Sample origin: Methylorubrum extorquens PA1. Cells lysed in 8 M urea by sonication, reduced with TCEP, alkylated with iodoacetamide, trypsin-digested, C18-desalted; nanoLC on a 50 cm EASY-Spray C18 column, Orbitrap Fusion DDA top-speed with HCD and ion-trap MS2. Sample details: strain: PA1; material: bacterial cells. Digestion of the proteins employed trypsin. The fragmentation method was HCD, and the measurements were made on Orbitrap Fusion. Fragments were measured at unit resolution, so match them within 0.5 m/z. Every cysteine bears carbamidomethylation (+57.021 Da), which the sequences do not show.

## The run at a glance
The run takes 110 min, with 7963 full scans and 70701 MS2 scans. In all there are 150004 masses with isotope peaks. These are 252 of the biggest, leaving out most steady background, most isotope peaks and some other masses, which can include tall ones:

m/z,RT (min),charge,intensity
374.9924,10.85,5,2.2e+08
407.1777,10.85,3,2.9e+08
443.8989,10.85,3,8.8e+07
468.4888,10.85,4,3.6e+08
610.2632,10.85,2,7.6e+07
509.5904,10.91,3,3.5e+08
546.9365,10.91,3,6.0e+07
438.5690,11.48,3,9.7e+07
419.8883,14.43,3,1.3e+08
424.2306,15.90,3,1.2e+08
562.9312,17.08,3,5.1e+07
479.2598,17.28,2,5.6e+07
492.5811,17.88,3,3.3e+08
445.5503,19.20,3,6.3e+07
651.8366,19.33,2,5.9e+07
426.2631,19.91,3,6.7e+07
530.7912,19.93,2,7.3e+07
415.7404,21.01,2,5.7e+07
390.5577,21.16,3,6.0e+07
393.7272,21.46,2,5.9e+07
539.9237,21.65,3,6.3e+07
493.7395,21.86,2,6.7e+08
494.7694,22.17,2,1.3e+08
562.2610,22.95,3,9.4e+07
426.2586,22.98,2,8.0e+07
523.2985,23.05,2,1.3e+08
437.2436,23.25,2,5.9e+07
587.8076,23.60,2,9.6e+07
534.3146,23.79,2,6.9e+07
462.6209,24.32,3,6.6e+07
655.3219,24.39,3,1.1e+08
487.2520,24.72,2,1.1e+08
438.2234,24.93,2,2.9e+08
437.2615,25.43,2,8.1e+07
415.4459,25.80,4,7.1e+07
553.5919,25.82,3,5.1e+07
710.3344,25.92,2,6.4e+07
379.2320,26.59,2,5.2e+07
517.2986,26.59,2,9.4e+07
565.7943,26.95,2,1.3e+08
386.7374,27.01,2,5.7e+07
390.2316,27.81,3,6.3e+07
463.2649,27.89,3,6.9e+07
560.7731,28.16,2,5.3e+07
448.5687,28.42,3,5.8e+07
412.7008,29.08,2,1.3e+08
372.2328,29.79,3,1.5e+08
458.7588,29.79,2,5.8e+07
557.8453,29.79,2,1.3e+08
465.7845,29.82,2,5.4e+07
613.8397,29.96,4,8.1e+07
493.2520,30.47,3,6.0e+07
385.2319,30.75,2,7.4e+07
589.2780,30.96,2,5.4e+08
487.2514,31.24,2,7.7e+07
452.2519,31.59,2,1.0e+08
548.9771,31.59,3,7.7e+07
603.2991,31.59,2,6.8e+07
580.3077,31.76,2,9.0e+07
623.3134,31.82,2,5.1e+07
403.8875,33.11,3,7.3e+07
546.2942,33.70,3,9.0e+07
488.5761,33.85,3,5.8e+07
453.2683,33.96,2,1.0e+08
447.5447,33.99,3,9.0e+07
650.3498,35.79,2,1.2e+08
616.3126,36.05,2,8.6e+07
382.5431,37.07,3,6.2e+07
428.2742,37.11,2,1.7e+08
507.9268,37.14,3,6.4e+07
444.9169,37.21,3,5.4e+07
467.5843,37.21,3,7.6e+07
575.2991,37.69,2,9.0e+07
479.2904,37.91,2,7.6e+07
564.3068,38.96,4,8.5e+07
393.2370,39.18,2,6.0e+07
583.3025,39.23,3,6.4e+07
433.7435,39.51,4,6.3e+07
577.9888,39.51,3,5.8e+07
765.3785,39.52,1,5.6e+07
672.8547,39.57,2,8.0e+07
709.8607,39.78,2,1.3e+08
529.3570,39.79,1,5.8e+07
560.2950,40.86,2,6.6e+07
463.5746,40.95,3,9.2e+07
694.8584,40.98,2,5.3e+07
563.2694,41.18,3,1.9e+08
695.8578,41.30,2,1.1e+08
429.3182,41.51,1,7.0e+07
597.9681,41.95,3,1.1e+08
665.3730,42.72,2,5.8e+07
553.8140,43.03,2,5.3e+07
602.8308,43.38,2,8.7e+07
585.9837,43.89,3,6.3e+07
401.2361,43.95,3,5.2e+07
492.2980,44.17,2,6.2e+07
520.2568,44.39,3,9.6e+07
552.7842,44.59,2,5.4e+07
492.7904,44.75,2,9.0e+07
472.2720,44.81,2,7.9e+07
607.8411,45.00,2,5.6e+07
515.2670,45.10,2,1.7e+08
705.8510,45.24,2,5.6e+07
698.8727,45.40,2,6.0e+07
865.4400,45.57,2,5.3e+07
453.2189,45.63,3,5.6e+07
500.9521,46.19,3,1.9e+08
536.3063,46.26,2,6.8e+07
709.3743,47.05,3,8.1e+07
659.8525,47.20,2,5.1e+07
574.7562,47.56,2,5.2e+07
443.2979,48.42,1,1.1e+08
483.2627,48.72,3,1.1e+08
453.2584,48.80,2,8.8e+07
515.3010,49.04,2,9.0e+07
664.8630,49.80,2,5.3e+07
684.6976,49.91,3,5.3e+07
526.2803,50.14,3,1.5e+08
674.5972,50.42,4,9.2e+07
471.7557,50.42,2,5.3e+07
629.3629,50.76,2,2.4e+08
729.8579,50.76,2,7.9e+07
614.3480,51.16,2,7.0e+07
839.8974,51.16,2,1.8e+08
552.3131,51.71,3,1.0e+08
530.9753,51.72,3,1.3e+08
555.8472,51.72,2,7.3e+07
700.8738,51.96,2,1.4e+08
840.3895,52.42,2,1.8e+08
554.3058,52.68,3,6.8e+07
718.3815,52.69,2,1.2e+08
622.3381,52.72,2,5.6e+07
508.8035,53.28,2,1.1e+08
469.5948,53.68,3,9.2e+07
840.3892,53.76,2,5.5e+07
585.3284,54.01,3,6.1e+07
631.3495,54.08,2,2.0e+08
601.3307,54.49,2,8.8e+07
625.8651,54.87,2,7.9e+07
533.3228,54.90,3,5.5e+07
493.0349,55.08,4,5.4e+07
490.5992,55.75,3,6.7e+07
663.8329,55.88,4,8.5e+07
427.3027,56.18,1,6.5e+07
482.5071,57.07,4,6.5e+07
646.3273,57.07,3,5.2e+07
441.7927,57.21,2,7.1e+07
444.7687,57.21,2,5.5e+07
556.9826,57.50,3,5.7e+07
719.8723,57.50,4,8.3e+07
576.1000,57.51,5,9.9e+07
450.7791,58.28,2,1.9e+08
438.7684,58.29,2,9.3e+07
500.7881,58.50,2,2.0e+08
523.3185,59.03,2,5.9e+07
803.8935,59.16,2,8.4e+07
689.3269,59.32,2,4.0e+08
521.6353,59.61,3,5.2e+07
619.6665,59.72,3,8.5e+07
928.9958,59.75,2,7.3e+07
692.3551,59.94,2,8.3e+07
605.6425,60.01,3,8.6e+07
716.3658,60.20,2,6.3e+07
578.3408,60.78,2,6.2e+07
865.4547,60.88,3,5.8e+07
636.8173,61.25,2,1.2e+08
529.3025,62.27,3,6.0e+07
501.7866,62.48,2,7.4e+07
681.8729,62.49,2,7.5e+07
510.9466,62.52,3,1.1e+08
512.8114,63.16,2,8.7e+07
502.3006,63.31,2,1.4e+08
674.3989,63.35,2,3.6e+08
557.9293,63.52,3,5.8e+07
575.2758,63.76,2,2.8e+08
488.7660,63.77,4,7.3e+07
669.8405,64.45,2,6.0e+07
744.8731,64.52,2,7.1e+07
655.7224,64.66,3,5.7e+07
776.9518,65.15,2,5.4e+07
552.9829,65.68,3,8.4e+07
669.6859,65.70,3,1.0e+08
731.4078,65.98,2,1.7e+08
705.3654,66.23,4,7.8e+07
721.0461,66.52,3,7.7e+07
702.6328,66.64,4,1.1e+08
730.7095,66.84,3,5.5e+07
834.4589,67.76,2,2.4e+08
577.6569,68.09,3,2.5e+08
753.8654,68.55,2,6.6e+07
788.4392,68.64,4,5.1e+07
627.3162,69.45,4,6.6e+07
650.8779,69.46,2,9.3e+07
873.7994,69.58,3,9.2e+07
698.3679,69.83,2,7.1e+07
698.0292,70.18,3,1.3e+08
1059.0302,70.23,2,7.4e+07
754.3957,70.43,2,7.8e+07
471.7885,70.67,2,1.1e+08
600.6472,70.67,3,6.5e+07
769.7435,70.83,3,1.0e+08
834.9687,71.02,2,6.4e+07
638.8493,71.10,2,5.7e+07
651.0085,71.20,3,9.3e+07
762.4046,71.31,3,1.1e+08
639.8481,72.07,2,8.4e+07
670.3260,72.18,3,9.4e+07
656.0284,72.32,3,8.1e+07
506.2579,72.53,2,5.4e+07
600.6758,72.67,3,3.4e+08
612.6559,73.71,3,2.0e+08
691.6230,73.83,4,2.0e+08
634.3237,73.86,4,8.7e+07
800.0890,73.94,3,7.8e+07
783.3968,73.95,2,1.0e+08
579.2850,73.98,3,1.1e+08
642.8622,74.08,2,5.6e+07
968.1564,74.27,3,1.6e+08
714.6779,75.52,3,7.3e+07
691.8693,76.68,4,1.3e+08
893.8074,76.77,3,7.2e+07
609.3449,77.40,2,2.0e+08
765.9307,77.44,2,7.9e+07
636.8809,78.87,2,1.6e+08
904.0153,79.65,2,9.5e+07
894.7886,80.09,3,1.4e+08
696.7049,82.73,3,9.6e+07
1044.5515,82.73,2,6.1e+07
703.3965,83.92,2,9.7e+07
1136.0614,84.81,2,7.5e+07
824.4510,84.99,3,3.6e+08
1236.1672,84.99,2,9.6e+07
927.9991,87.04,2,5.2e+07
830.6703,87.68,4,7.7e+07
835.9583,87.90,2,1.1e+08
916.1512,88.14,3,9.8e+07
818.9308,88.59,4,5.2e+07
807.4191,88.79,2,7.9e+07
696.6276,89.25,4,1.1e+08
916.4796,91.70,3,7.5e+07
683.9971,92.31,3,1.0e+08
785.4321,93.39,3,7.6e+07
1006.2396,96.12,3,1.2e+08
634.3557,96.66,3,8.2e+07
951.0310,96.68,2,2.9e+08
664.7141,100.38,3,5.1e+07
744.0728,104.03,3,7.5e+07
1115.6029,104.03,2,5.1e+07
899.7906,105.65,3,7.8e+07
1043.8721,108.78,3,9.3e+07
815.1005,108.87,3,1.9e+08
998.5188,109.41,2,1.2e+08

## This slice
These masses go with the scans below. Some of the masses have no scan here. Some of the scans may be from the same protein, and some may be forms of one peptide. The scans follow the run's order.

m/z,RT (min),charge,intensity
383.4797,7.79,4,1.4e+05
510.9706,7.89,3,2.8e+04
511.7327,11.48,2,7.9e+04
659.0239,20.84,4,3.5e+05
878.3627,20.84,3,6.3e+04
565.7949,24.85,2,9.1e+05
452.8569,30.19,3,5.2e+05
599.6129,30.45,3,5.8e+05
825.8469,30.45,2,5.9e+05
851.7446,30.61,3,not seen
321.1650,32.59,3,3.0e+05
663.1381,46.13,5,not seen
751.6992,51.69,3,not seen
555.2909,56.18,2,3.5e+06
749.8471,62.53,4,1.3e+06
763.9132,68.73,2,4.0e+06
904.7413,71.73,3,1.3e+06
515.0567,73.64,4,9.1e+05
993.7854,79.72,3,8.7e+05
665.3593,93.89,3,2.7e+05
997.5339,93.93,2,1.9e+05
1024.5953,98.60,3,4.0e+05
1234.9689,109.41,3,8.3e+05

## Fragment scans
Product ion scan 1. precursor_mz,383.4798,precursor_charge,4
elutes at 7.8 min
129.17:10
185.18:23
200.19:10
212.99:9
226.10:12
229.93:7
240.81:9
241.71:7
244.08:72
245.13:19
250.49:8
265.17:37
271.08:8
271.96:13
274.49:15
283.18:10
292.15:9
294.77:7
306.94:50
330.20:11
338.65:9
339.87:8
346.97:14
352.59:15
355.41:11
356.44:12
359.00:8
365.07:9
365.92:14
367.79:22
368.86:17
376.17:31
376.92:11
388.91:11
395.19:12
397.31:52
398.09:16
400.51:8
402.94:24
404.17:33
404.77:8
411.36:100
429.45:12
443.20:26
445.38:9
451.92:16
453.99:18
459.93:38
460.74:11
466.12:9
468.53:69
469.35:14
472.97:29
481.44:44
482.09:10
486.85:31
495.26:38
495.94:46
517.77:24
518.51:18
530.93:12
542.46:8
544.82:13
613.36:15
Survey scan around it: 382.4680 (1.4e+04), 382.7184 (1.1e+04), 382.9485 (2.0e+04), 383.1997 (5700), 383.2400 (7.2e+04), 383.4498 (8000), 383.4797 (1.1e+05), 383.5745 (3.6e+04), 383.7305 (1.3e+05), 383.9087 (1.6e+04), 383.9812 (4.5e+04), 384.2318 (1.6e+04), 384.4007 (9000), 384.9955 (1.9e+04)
Matches:
  RRRPSPAPAVAQPK	0.99
From: DUF459 domain-containing protein (KEC54_18030, A0AAX3WA54, Methylorubrum extorquens)
Peak identities: {"411.36": "b7^2", "244.08": "y2", "459.93": "b8^2", "495.26": "b9^2", "443.20": "y4", "613.36": "y6", "544.82": "b10^2", "129.17": "a1 or y1-18", "542.46": "y5"}

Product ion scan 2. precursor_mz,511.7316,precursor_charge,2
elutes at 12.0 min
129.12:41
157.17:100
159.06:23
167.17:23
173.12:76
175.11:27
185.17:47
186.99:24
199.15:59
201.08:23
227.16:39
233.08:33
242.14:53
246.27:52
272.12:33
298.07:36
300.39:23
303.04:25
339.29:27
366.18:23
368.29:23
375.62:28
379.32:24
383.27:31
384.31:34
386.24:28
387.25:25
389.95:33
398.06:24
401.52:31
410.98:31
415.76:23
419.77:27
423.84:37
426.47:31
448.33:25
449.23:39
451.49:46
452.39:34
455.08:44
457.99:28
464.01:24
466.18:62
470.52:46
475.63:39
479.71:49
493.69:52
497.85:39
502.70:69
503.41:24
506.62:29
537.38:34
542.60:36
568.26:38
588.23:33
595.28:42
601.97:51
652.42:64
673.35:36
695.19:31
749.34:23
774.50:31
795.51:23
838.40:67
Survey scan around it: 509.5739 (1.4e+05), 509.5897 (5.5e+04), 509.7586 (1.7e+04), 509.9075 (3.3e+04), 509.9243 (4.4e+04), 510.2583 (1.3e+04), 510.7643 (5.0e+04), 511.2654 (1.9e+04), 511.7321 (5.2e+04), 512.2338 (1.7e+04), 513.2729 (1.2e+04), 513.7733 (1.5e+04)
Matches:
  LAGEGESGM(ox)R	0.99
From: Chaperone protein DnaJ (dnaJ, A9W6R8, Methylorubrum extorquens)
Peak identities: {"157.17": "a2 or y1-18", "502.70": "prec-18^2", "838.40": "y8", "652.42": "y6", "466.18": "y4", "242.14": "b3", "185.17": "b2", "595.28": "y5", "419.77": "y8^2", "175.11": "y1", "379.32": "y3", "167.17": "b2-18"}

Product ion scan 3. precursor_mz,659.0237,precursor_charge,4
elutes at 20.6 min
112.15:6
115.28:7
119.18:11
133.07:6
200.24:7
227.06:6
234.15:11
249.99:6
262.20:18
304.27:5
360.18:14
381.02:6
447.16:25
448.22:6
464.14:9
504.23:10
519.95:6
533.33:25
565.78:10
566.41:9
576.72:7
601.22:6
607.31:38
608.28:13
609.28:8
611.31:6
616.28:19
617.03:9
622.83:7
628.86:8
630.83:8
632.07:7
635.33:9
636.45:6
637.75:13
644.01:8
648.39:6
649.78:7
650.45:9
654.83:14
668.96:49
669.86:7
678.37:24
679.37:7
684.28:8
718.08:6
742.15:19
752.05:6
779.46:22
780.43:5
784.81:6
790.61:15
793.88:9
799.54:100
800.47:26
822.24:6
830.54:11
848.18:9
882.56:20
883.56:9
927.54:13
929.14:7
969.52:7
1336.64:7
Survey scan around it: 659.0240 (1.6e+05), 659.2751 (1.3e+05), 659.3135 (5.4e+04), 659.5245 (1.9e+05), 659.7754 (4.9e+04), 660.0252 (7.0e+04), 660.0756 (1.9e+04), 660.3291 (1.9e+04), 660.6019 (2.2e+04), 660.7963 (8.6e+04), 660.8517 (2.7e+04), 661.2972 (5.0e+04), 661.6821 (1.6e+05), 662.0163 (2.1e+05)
Matches:
  TCPNCHGRGEVVDDPCTACSGAGR	0.90
From: Chaperone protein DnaJ (dnaJ, A9W6R8, Methylorubrum extorquens)
Peak identities: {"799.54": "b14^2", "607.31": "y6", "533.33": "b14^3", "447.16": "y5", "678.37": "y7", "779.46": "y8", "742.15": "b13^2", "616.28": "b5-17 or y18-18^3", "262.20": "b2", "790.61": "b14-18^2", "654.83": "prec-18^4", "360.18": "y4", "608.28": "y6+i", "234.15": "a2", "565.78": "b15^3", "848.18": "b15^2", "684.28": "b12^2", "679.37": "y7+i", "969.52": "b17-18^2", "448.22": "y5+i", "304.27": "y6^2", "780.43": "y8+i"}

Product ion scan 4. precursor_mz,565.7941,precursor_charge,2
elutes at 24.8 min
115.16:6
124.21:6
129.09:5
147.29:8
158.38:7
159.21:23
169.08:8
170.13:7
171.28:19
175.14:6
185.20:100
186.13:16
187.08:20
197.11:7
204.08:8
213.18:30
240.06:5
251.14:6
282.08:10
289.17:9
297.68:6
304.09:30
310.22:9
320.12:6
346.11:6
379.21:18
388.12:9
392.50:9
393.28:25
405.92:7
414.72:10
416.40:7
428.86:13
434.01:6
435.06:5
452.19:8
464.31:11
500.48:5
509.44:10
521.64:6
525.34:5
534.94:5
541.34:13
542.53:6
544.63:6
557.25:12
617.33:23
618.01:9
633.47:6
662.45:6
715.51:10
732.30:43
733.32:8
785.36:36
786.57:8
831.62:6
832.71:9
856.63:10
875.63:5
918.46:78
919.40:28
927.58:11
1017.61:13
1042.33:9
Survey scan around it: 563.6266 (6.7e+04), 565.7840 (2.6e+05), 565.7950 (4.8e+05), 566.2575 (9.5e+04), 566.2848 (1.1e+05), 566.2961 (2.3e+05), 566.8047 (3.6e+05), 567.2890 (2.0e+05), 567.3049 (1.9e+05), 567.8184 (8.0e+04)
Matches:
  IVSVDAQEGGR	0.99
From: Putative peptidoglycan-binding LysM (TK0001_0459, A0A2N9AIC0, Methylorubrum extorquens)
Peak identities: {"185.20": "a2", "918.46": "y9", "732.30": "y7", "213.18": "b2", "919.40": "y9+i", "617.33": "y6", "1017.61": "y10", "509.44": "y10^2", "289.17": "y3", "733.32": "y7+i", "416.40": "y8^2", "175.14": "y1"}

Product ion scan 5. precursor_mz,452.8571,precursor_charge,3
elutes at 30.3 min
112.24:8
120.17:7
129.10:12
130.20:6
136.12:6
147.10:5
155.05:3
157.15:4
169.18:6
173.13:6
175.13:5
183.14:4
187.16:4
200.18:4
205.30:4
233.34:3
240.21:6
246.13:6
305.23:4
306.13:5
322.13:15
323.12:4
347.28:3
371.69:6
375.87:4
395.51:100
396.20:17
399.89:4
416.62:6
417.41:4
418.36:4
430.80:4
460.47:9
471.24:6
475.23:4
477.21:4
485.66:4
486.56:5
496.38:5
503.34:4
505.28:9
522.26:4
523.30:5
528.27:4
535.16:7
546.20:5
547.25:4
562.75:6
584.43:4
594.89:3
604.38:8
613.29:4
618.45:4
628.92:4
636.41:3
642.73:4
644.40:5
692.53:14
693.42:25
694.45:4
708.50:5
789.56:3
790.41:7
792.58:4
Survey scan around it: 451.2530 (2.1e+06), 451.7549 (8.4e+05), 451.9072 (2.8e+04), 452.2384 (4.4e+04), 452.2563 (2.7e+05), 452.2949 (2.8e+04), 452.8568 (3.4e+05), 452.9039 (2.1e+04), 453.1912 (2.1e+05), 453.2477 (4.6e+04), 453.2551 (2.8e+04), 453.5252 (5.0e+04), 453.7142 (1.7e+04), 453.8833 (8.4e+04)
Matches: unknown

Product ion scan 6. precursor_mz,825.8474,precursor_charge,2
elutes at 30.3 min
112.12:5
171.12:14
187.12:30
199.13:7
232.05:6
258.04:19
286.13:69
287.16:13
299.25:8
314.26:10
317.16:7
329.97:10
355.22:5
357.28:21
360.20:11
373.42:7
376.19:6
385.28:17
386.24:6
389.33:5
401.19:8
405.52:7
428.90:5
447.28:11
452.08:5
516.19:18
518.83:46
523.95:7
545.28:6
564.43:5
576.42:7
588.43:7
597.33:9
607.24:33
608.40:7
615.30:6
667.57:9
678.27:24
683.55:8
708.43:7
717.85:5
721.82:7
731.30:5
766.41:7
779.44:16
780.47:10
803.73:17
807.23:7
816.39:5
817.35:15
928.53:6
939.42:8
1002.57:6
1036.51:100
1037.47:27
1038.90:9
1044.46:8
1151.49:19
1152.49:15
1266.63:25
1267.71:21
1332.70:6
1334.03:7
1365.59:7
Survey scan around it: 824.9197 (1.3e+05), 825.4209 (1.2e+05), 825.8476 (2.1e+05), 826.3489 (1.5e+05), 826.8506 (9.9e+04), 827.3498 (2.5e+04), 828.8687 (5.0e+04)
Relative to scan 3, the neutral mass is about 982.39 Da lighter. Recurring here: scan 3's y4, y5, y6, y7 and y8.
Matches:
  GEVVDDPCTACSGAGR	0.99
From: Chaperone protein DnaJ (dnaJ, A9W6R8, Methylorubrum extorquens)
Peak identities: {"1036.51": "y10", "286.13": "b3", "518.83": "y10^2", "607.24": "y6", "187.12": "b2", "1037.47": "y10+i", "1266.63": "y12", "678.27": "y7", "1267.71": "y12+i", "357.28": "a4", "1151.49": "y11", "385.28": "b4", "779.44": "y8", "1152.49": "y11+i", "447.28": "y5", "360.20": "y4", "780.47": "y8+i", "597.33": "b6-18", "683.55": "y13^2", "1044.46": "b10", "939.42": "y9", "608.40": "y6+i", "1365.59": "y13", "576.42": "y11^2", "615.30": "b6", "386.24": "b4+i", "232.05": "y2"}

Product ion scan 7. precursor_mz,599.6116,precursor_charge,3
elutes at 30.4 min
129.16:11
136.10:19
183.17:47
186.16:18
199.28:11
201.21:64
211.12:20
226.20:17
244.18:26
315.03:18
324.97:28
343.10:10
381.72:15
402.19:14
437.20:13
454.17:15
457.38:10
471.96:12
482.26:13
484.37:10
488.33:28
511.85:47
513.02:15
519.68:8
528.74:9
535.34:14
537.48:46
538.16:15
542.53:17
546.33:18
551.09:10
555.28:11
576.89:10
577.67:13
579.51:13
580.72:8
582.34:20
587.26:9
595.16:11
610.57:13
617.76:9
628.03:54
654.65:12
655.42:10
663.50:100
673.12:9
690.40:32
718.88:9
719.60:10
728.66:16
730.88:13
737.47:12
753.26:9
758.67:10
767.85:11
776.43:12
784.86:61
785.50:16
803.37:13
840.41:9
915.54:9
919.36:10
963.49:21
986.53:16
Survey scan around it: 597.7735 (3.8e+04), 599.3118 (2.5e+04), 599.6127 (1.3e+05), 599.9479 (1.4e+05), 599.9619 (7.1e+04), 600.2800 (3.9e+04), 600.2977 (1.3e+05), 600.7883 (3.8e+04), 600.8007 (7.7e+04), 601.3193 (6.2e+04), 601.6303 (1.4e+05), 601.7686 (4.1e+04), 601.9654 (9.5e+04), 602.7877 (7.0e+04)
Matches:
  EVNEAYQCLSDGQKR	0.99
From: Chaperone protein DnaJ (dnaJ, A9W6R8, Methylorubrum extorquens)
Peak identities: {"663.50": "y11^2", "201.21": "a2", "784.86": "y13^2", "628.03": "y10^2", "537.48": "y9-18^2", "690.40": "y6", "488.33": "y4", "963.49": "y8", "211.12": "b2-18", "136.10": "imm Y", "546.33": "y9^2", "454.17": "b4-18", "402.19": "y7^2", "482.26": "y8^2", "803.37": "y7", "343.10": "b3"}

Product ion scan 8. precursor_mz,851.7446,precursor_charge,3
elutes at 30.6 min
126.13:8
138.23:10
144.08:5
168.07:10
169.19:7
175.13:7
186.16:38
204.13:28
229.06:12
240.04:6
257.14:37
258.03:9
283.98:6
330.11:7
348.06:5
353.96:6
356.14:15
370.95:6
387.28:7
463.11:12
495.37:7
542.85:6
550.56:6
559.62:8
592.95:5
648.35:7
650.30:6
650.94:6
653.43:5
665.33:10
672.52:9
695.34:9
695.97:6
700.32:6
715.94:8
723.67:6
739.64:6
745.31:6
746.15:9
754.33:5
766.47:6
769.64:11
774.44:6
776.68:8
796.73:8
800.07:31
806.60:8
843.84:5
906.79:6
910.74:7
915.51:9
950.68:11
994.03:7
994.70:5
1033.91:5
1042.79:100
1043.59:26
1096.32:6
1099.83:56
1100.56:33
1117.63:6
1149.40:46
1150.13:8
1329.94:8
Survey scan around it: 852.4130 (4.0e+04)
Matches:
  NAAVNPSAETPATPDKPSAGTQTGDR	0.99
From: Putative peptidoglycan-binding LysM (TK0001_0459, A0A2N9AIC0, Methylorubrum extorquens)
Peak identities: {"1042.79": "y21^2", "1099.83": "y22^2", "1149.40": "y23^2", "186.16": "b2", "257.14": "b3", "1100.56": "y11-17", "800.07": "y16^2", "356.14": "b4", "229.06": "a3", "950.68": "y19^2", "665.33": "y13^2", "168.07": "b2-18", "695.34": "y21^3", "715.94": "y14^2", "175.13": "y1", "910.74": "b19^2", "994.03": "y20^2", "1117.63": "y11", "240.04": "b3-17"}

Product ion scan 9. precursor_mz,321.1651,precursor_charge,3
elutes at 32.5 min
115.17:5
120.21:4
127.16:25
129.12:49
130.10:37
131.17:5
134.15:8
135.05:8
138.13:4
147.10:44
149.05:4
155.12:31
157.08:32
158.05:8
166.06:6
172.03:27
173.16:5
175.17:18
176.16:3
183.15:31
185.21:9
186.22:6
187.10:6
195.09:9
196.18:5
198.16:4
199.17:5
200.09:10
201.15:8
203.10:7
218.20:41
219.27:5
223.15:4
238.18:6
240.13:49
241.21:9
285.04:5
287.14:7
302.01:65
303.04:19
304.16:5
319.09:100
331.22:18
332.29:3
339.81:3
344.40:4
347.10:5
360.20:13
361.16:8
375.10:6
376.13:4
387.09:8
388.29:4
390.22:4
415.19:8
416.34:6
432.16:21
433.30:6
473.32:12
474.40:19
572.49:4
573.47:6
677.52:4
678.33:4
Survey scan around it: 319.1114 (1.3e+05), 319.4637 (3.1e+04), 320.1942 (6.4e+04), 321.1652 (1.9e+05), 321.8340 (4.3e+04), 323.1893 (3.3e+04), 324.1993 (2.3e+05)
Matches: no peptide assigned

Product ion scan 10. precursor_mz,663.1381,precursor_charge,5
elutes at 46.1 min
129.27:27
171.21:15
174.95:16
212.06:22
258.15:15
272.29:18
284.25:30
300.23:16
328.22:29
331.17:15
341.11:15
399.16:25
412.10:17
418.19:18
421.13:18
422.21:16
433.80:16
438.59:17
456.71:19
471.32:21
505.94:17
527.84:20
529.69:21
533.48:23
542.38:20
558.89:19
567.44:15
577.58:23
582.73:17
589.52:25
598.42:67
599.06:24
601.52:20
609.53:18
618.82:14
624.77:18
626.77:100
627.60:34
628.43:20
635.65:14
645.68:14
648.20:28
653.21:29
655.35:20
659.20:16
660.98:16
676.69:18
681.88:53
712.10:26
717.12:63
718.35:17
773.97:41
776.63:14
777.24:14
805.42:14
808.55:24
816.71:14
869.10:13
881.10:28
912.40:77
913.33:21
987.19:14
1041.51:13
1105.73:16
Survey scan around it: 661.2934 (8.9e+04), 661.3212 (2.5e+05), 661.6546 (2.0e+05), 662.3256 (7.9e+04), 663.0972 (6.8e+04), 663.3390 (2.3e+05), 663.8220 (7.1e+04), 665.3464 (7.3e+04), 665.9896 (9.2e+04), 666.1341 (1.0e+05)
Matches:
  AGKAPSTDSPHAALGALSQEGIGPGEPSAADAKPR	0.90
From: Putative peptidoglycan-binding LysM (TK0001_0459, A0A2N9AIC0, Methylorubrum extorquens)
Peak identities: {"626.77": "y13^2", "912.40": "y9 or b10", "598.42": "y12^2", "717.12": "b16^2", "328.22": "b4", "881.10": "b19^2", "129.27": "b3^2 or b2", "712.10": "y15^2", "471.32": "y4", "456.71": "b10^2 or y9^2", "272.29": "y2", "174.95": "y1", "776.63": "y16^2", "1041.51": "y10"}

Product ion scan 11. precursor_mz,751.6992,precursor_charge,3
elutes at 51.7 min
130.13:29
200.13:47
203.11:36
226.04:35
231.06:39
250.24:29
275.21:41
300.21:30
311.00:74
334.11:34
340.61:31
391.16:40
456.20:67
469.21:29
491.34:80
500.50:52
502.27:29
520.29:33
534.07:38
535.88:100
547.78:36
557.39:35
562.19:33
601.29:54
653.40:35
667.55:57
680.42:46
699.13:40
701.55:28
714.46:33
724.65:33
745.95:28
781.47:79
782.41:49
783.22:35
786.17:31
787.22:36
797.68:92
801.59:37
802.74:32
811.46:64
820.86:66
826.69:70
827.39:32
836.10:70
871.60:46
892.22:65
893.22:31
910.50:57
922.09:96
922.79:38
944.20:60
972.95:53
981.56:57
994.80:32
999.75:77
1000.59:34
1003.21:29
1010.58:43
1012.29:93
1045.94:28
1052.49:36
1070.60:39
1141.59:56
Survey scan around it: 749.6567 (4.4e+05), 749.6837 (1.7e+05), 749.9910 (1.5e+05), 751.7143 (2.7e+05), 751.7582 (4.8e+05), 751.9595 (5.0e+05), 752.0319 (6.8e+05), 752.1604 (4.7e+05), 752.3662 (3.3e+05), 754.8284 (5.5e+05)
Matches:
  TETIRIPTSIACETCSGTGAK	0.99
From: Chaperone protein DnaJ (dnaJ, A9W6R8, Methylorubrum extorquens)
Peak identities: {"535.88": "y10^2", "1012.29": "y19^2", "781.47": "y8", "910.50": "y9", "1141.59": "y11", "500.50": "b9^2", "782.41": "y8+i", "680.42": "y7", "275.21": "y3", "1070.60": "y10", "203.11": "a2", "520.29": "y6", "714.46": "b6", "130.13": "y1-17", "502.27": "y6-18", "1003.21": "y19-18^2", "745.95": "prec-18^3"}

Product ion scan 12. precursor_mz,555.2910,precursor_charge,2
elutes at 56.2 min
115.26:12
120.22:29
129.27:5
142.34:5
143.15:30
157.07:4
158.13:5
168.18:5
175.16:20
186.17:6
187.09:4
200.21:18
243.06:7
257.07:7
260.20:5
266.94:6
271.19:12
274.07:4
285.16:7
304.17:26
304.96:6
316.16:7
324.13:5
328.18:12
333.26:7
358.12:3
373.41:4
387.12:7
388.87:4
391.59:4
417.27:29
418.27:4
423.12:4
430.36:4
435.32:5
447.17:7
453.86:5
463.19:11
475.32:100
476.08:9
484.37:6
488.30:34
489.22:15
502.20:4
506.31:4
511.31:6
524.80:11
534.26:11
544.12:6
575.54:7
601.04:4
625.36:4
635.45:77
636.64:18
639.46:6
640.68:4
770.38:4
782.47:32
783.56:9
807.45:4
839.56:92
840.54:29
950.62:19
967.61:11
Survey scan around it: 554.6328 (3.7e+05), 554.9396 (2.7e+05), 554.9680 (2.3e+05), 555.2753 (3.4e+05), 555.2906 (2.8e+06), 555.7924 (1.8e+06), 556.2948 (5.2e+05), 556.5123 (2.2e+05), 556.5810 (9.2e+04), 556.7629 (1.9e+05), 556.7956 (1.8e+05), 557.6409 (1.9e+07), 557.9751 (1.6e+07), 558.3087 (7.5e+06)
Matches:
  AAQGFFAIER	0.99
From: Chaperone protein DnaJ (dnaJ, A9W6R8, Methylorubrum extorquens)
Peak identities: {"475.32": "b5", "839.56": "y7", "635.45": "y5", "488.30": "y4", "782.47": "y6", "143.15": "b2", "840.54": "y7+i", "120.22": "imm F", "417.27": "y3", "304.17": "y2", "175.16": "y1", "636.64": "y5+i", "328.18": "b4", "115.26": "a2", "271.19": "b3", "967.61": "y8", "783.56": "y6+i", "484.37": "y8^2", "158.13": "y1-17", "418.27": "y3+i", "157.07": "y1-18"}

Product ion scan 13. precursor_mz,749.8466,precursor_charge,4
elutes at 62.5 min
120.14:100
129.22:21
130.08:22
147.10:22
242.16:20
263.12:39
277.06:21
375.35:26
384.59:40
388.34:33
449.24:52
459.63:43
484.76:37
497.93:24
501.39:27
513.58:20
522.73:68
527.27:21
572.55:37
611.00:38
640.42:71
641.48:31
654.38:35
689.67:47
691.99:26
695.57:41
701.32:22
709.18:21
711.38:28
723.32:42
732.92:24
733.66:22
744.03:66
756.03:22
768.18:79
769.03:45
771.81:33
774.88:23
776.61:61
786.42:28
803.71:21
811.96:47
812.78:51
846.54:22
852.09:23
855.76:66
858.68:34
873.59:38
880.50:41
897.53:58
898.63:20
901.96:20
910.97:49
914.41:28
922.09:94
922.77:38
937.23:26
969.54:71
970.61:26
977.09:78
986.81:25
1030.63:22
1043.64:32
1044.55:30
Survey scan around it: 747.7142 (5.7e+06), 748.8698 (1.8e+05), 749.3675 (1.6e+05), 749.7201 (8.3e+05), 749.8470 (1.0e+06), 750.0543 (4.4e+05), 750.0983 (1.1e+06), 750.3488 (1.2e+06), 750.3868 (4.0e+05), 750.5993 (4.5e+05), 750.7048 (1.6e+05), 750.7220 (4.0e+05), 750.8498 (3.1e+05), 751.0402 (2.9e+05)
Matches:
  QRELLQEFDQSASDENHPESAGFFSK	0.98
From: Chaperone protein DnaJ (dnaJ, A9W6R8, Methylorubrum extorquens)
Peak identities: {"120.14": "imm F", "922.09": "b24^3", "977.09": "y18^2", "969.54": "y9", "640.42": "b5", "522.73": "b8^2", "744.03": "y20^3", "855.76": "y16^2", "776.61": "y14^2", "897.53": "b7", "449.24": "b7^2", "811.96": "y15^2", "723.32": "b12^2", "611.00": "y11^2", "641.48": "b5+i", "786.42": "y21^3", "970.61": "y9+i", "937.23": "b16-18^2", "732.92": "y13^2", "147.10": "y1", "130.08": "y1-17", "846.54": "y16-18^2", "129.22": "y1-18", "709.18": "b18^3", "527.27": "b4", "898.63": "b7+i"}

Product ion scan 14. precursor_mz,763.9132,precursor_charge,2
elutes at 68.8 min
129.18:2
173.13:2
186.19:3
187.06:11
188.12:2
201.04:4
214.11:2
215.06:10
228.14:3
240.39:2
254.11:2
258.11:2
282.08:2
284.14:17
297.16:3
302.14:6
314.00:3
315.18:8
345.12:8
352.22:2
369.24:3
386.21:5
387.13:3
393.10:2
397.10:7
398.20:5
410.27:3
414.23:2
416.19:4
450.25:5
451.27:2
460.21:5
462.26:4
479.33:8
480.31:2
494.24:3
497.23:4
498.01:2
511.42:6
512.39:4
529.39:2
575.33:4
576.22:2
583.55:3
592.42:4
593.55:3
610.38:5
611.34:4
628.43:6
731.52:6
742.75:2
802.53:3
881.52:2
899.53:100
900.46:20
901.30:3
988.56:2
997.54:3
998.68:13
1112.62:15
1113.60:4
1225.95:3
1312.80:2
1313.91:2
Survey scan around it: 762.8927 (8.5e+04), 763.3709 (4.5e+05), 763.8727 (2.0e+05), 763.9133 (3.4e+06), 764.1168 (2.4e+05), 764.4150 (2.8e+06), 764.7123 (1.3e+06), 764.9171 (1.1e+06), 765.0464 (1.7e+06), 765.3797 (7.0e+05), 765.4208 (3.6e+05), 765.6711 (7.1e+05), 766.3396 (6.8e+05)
Matches:
  TLSINVPAGVDDGLR	0.99
From: Chaperone protein DnaJ (dnaJ, A9W6R8, Methylorubrum extorquens)
Peak identities: {"899.53": "y9", "900.46": "y9+i", "284.14": "b3-18", "1112.62": "y11", "998.68": "y10", "187.06": "a2", "215.06": "b2", "345.12": "y3", "731.52": "y7", "628.43": "b6", "302.14": "b3", "511.42": "b5-18", "610.38": "b6-18", "450.25": "y9^2", "460.21": "y4", "575.33": "y5", "1113.60": "y11+i", "802.53": "y8", "1312.80": "y13", "576.22": "y5+i", "529.39": "b5", "881.52": "y9-18", "1313.91": "y13+i"}

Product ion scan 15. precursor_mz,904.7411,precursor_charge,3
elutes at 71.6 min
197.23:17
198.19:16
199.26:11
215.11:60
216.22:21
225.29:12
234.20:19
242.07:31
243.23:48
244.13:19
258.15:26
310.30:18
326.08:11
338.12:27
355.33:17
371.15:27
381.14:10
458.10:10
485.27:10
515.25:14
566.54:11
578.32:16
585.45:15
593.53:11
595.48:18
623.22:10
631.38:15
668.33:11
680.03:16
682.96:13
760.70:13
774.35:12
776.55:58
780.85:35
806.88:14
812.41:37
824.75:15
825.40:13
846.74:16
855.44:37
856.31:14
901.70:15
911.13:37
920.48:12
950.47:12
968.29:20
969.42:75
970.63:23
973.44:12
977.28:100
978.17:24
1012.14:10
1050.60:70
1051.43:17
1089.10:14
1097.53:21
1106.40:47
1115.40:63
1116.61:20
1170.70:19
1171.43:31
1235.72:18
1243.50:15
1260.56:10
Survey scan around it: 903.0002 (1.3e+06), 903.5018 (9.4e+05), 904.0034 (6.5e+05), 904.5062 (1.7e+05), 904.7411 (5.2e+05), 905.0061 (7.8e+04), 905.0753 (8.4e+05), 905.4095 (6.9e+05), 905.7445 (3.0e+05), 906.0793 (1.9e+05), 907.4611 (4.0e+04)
Against scan 13, this peptide measures about 284.16 Da lighter. The peaks in common include scan 13's y9, y14^2, y16^2 and y18^2. Moved by the same mass: scan 13's b4 to 243.23 (b2 here).
Matches:
  ELLQEFDQSASDENHPESAGFFSK	0.99
From: Chaperone protein DnaJ (dnaJ, A9W6R8, Methylorubrum extorquens)
Peak identities: {"977.28": "y18^2", "969.42": "y9", "1050.60": "y19^2", "1115.40": "y20^2", "215.11": "a2", "776.55": "y14^2", "243.23": "b2", "1106.40": "y10", "855.44": "y16^2", "338.12": "b3-18", "234.20": "y2", "1235.72": "y22^2", "585.45": "y5", "381.14": "y3", "485.27": "y9^2"}

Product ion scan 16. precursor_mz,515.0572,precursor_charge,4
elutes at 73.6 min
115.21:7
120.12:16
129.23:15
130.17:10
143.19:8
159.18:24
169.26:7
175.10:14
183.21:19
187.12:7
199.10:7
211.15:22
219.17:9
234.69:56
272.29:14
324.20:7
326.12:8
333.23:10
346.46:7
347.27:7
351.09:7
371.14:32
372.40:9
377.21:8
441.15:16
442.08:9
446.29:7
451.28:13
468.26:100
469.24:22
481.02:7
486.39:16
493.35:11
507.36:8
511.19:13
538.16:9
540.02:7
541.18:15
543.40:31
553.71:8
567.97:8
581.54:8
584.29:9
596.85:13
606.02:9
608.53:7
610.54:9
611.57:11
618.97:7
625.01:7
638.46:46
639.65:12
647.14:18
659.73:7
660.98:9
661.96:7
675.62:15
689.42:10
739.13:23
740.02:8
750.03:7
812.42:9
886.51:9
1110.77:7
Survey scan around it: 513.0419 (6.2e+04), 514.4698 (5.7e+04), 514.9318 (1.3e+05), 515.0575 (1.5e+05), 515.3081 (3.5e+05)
Matches:
  VFAEHKVPLIWVGLPPVR	0.99
From: DUF459 domain-containing protein (KEC54_18030, A0AAX3WA54, Methylorubrum extorquens)
Peak identities: {"468.26": "y4", "234.69": "y4^2", "638.46": "y6", "371.14": "y3", "159.18": "imm W", "739.13": "b13^2", "469.24": "y4+i", "441.15": "b11^3", "120.12": "imm F", "175.10": "y1", "451.28": "y4-17", "639.65": "y6+i", "660.98": "b11^2", "584.29": "b5", "219.17": "a2", "581.54": "y5", "567.97": "b10^2"}

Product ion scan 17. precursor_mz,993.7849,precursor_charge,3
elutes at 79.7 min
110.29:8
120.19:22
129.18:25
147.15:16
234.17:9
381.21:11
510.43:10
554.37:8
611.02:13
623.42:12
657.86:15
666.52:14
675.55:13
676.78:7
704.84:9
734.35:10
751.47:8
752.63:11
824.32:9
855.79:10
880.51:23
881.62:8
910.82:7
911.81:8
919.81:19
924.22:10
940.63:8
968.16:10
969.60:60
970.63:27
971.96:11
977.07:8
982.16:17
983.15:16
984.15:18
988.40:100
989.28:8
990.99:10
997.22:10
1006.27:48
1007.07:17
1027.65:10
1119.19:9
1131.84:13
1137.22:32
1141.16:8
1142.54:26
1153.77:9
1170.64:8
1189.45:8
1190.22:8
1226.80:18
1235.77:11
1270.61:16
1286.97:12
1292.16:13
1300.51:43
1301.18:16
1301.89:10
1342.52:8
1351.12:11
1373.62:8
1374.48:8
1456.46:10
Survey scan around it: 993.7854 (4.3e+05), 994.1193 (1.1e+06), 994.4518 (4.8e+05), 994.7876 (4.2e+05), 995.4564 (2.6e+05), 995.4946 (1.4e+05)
Relative to scan 13, the neutral mass is about 17.02 Da lighter. The peaks in common include that scan's y1, y9, y11^2 and y18^2. Shifted by that mass: that scan's b5 to 623.42, b7 to 880.51.
Matches:
  (pyro)-QRELLQEFDQSASDENHPESAGFFSK	0.99
From: Chaperone protein DnaJ (dnaJ, A9W6R8, Methylorubrum extorquens)
Peak identities: {"969.60": "y9", "1006.27": "b17^2", "1300.51": "b23^2", "970.63": "y9+i", "1142.54": "b9", "129.18": "y1-18", "880.51": "b7", "120.19": "imm F", "919.81": "y17^2", "1226.80": "b22^2 or y22-18^2", "1270.61": "b10", "147.15": "y1", "675.55": "y12^2", "611.02": "y11^2", "1292.16": "y23^2", "623.42": "b5", "381.21": "y3", "1235.77": "y22^2", "1027.65": "b8", "855.79": "y16^2 or y23-18^3", "968.16": "y18-18^2", "734.35": "b6-17", "234.17": "y2", "824.32": "y22^3", "1119.19": "b19^2", "1153.77": "b20-18^2", "977.07": "y18^2", "1373.62": "b24^2", "751.47": "b6", "881.62": "b7+i"}

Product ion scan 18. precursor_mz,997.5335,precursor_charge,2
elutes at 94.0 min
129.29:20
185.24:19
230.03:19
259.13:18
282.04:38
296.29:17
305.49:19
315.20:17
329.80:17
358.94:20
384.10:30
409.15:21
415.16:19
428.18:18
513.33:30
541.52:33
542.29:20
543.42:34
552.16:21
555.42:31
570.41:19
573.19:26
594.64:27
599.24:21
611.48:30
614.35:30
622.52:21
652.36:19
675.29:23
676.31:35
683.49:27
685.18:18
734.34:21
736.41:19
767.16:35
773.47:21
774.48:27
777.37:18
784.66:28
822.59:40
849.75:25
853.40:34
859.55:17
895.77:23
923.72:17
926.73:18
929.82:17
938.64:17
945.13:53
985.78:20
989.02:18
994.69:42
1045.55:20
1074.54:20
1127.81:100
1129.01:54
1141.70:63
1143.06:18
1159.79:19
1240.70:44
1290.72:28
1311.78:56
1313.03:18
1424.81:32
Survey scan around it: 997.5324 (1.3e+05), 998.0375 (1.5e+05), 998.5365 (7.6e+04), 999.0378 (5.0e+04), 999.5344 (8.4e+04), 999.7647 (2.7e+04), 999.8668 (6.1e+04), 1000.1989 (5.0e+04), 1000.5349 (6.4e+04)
Matches:
  AAPTTQIAVFGDSLAGYLAK	0.90
From: DUF459 domain-containing protein (KEC54_18030, A0AAX3WA54, Methylorubrum extorquens)
Peak identities: {"1141.70": "y11", "1311.78": "y13", "1240.70": "y12", "994.69": "y10", "822.59": "y8", "853.40": "b9", "1424.81": "y14", "683.49": "b7", "622.52": "y6", "129.29": "y1-18", "570.41": "b6", "736.41": "b8-18", "926.73": "y18^2"}

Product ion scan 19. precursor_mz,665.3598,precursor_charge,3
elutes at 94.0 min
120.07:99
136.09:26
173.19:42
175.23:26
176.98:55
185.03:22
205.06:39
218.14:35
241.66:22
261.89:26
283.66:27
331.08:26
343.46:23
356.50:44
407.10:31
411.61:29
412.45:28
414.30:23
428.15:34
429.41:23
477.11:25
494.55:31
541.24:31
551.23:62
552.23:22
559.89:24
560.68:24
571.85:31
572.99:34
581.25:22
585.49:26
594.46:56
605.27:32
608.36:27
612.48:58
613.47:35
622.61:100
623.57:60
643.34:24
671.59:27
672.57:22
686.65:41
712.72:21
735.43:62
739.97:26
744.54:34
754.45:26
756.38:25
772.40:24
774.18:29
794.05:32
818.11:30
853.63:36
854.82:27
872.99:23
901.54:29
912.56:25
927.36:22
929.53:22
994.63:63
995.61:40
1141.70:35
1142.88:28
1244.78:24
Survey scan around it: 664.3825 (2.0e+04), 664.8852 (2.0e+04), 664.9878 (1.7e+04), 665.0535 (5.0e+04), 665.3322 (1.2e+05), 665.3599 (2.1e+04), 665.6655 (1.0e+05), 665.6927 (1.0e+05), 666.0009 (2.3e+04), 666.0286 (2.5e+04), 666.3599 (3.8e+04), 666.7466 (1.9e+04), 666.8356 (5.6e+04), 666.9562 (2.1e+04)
Same neutral mass as scan 18, in a different charge state and at about the same time. Recurring here: that scan's b9, y6, y10 and y11.
Matches:
  AAPTTQIAVFGDSLAGYLAK	0.99
From: DUF459 domain-containing protein (KEC54_18030, A0AAX3WA54, Methylorubrum extorquens)
Peak identities: {"622.61": "y6", "120.07": "imm F", "994.63": "y10", "735.43": "y7", "551.23": "y5", "995.61": "y10+i", "853.63": "b9", "218.14": "y2", "1141.70": "y11", "494.55": "y4", "1142.88": "y11+i", "754.45": "b8", "136.09": "imm Y", "414.30": "a5", "552.23": "y5+i"}

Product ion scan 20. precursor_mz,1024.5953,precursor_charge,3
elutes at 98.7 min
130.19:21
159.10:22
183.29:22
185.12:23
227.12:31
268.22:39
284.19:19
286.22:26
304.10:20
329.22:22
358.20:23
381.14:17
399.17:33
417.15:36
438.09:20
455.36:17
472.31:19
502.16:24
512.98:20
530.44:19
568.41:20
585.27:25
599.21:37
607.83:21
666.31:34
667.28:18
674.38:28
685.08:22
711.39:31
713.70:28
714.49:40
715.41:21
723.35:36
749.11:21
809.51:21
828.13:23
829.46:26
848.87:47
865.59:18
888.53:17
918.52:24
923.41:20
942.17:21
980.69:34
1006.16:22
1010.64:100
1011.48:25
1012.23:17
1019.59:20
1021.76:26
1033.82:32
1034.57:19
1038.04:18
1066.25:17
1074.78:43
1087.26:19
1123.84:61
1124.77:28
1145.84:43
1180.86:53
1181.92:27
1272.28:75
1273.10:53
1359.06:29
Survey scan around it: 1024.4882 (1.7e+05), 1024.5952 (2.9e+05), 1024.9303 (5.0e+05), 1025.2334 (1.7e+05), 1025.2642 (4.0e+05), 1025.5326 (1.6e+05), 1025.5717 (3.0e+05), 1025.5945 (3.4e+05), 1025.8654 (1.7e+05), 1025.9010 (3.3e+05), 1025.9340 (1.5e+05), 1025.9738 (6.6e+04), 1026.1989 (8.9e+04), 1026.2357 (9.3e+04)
Matches:
  ITAMLPSLPEPPGIPSLPVKPAAGPVVPLGR	0.75
From: DUF459 domain-containing protein (KEC54_18030, A0AAX3WA54, Methylorubrum extorquens), if the peptide is right
Peak identities: {"1074.78": "y22^2", "714.49": "b7", "268.22": "b3-18", "417.15": "b4", "399.17": "b4-18", "1033.82": "y11", "286.22": "b3", "918.52": "y10-18", "828.13": "y17^2", "715.41": "b7+i", "809.51": "b8-18", "530.44": "b5", "865.59": "y9"}

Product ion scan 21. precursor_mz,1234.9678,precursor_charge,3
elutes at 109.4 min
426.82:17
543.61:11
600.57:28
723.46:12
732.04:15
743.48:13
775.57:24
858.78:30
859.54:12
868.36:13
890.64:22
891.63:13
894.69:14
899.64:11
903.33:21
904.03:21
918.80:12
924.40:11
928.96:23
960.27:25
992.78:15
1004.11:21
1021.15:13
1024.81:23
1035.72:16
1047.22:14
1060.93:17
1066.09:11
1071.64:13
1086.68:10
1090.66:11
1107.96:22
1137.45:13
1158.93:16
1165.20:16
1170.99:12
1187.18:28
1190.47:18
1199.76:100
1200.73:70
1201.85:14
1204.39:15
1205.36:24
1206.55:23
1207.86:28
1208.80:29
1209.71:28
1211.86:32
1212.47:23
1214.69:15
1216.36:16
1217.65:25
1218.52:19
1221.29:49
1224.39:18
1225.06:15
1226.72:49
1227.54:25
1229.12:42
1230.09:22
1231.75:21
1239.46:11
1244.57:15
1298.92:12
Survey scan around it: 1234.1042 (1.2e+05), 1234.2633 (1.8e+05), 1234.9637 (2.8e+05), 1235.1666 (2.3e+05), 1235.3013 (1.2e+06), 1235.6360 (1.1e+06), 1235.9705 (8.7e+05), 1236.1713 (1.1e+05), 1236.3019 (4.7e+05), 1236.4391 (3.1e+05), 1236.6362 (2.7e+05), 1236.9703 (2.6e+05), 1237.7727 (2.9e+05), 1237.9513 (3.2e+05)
Matches:
  DGADLFCRVPISMVTAALSGEITVPVIDGSQTQVR	0.90
From: Chaperone protein DnaJ (dnaJ, A9W6R8, Methylorubrum extorquens)
Peak identities: {"1199.76": "y11", "1200.73": "y11+i", "1226.72": "b11-18", "1221.29": "y24-18^2", "1229.12": "prec-18^3", "600.57": "y11^2", "1227.54": "b11-18+i", "775.57": "y7", "890.64": "y8", "903.33": "b17^2", "732.04": "b13^2", "891.63": "y8+i", "1021.15": "y20^2", "1071.64": "y21^2", "1298.92": "y12"}

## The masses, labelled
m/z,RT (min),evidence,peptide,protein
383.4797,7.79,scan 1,RRRPSPAPAVAQPK,DUF459 domain-containing protein (A0AAX3WA54)
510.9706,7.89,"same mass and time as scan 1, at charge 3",RRRPSPAPAVAQPK,DUF459 domain-containing protein (A0AAX3WA54)
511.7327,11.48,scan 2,LAGEGESGM(ox)R,dnaJ
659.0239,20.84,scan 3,TCPNCHGRGEVVDDPCTACSGAGR,dnaJ
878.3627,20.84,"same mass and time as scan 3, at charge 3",TCPNCHGRGEVVDDPCTACSGAGR,dnaJ
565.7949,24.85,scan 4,IVSVDAQEGGR,Putative peptidoglycan-binding LysM (A0A2N9AIC0)
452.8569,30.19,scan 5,not assigned,-
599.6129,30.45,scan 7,EVNEAYQCLSDGQKR,dnaJ
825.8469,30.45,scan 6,GEVVDDPCTACSGAGR,dnaJ
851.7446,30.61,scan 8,NAAVNPSAETPATPDKPSAGTQTGDR,Putative peptidoglycan-binding LysM (A0A2N9AIC0)
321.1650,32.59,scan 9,not assigned,-
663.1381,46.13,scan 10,AGKAPSTDSPHAALGALSQEGIGPGEPSAADAKPR,Putative peptidoglycan-binding LysM (A0A2N9AIC0)
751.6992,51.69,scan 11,TETIRIPTSIACETCSGTGAK,dnaJ
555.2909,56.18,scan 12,AAQGFFAIER,dnaJ
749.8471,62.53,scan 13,QRELLQEFDQSASDENHPESAGFFSK,dnaJ
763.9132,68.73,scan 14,TLSINVPAGVDDGLR,dnaJ
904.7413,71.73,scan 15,ELLQEFDQSASDENHPESAGFFSK,dnaJ
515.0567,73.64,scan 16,VFAEHKVPLIWVGLPPVR,DUF459 domain-containing protein (A0AAX3WA54)
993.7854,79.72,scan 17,(pyro)-QRELLQEFDQSASDENHPESAGFFSK,dnaJ
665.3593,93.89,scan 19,AAPTTQIAVFGDSLAGYLAK,DUF459 domain-containing protein (A0AAX3WA54)
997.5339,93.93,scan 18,AAPTTQIAVFGDSLAGYLAK,DUF459 domain-containing protein (A0AAX3WA54)
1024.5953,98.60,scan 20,ITAMLPSLPEPPGIPSLPVKPAAGPVVPLGR (uncertain),"DUF459 domain-containing protein (A0AAX3WA54), if the peptide is right"
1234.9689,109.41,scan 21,DGADLFCRVPISMVTAALSGEITVPVIDGSQTQVR,dnaJ

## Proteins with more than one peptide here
- Scans 1, 16, 18 and 19: 3 peptides of DUF459 domain-containing protein (KEC54_18030, A0AAX3WA54, Methylorubrum extorquens). These scans cover residues 143-156, 162-181 and 270-287 of its 485 residues. Scan 20 may belong here too.
- Scans 2, 3, 6, 7, 11, 12, 13, 14, 15, 17 and 21: 10 peptides of Chaperone protein DnaJ (dnaJ, A9W6R8, Methylorubrum extorquens). These scans cover residues 49-63, 143-163, 182-215, 221-235, 238-247, 269-303 and 348-373 of its 385 residues.
- Scans 4, 8 and 10: 3 peptides of Putative peptidoglycan-binding LysM (TK0001_0459, A0A2N9AIC0, Methylorubrum extorquens). These scans cover residues 36-96 and 254-264 of its 511 residues.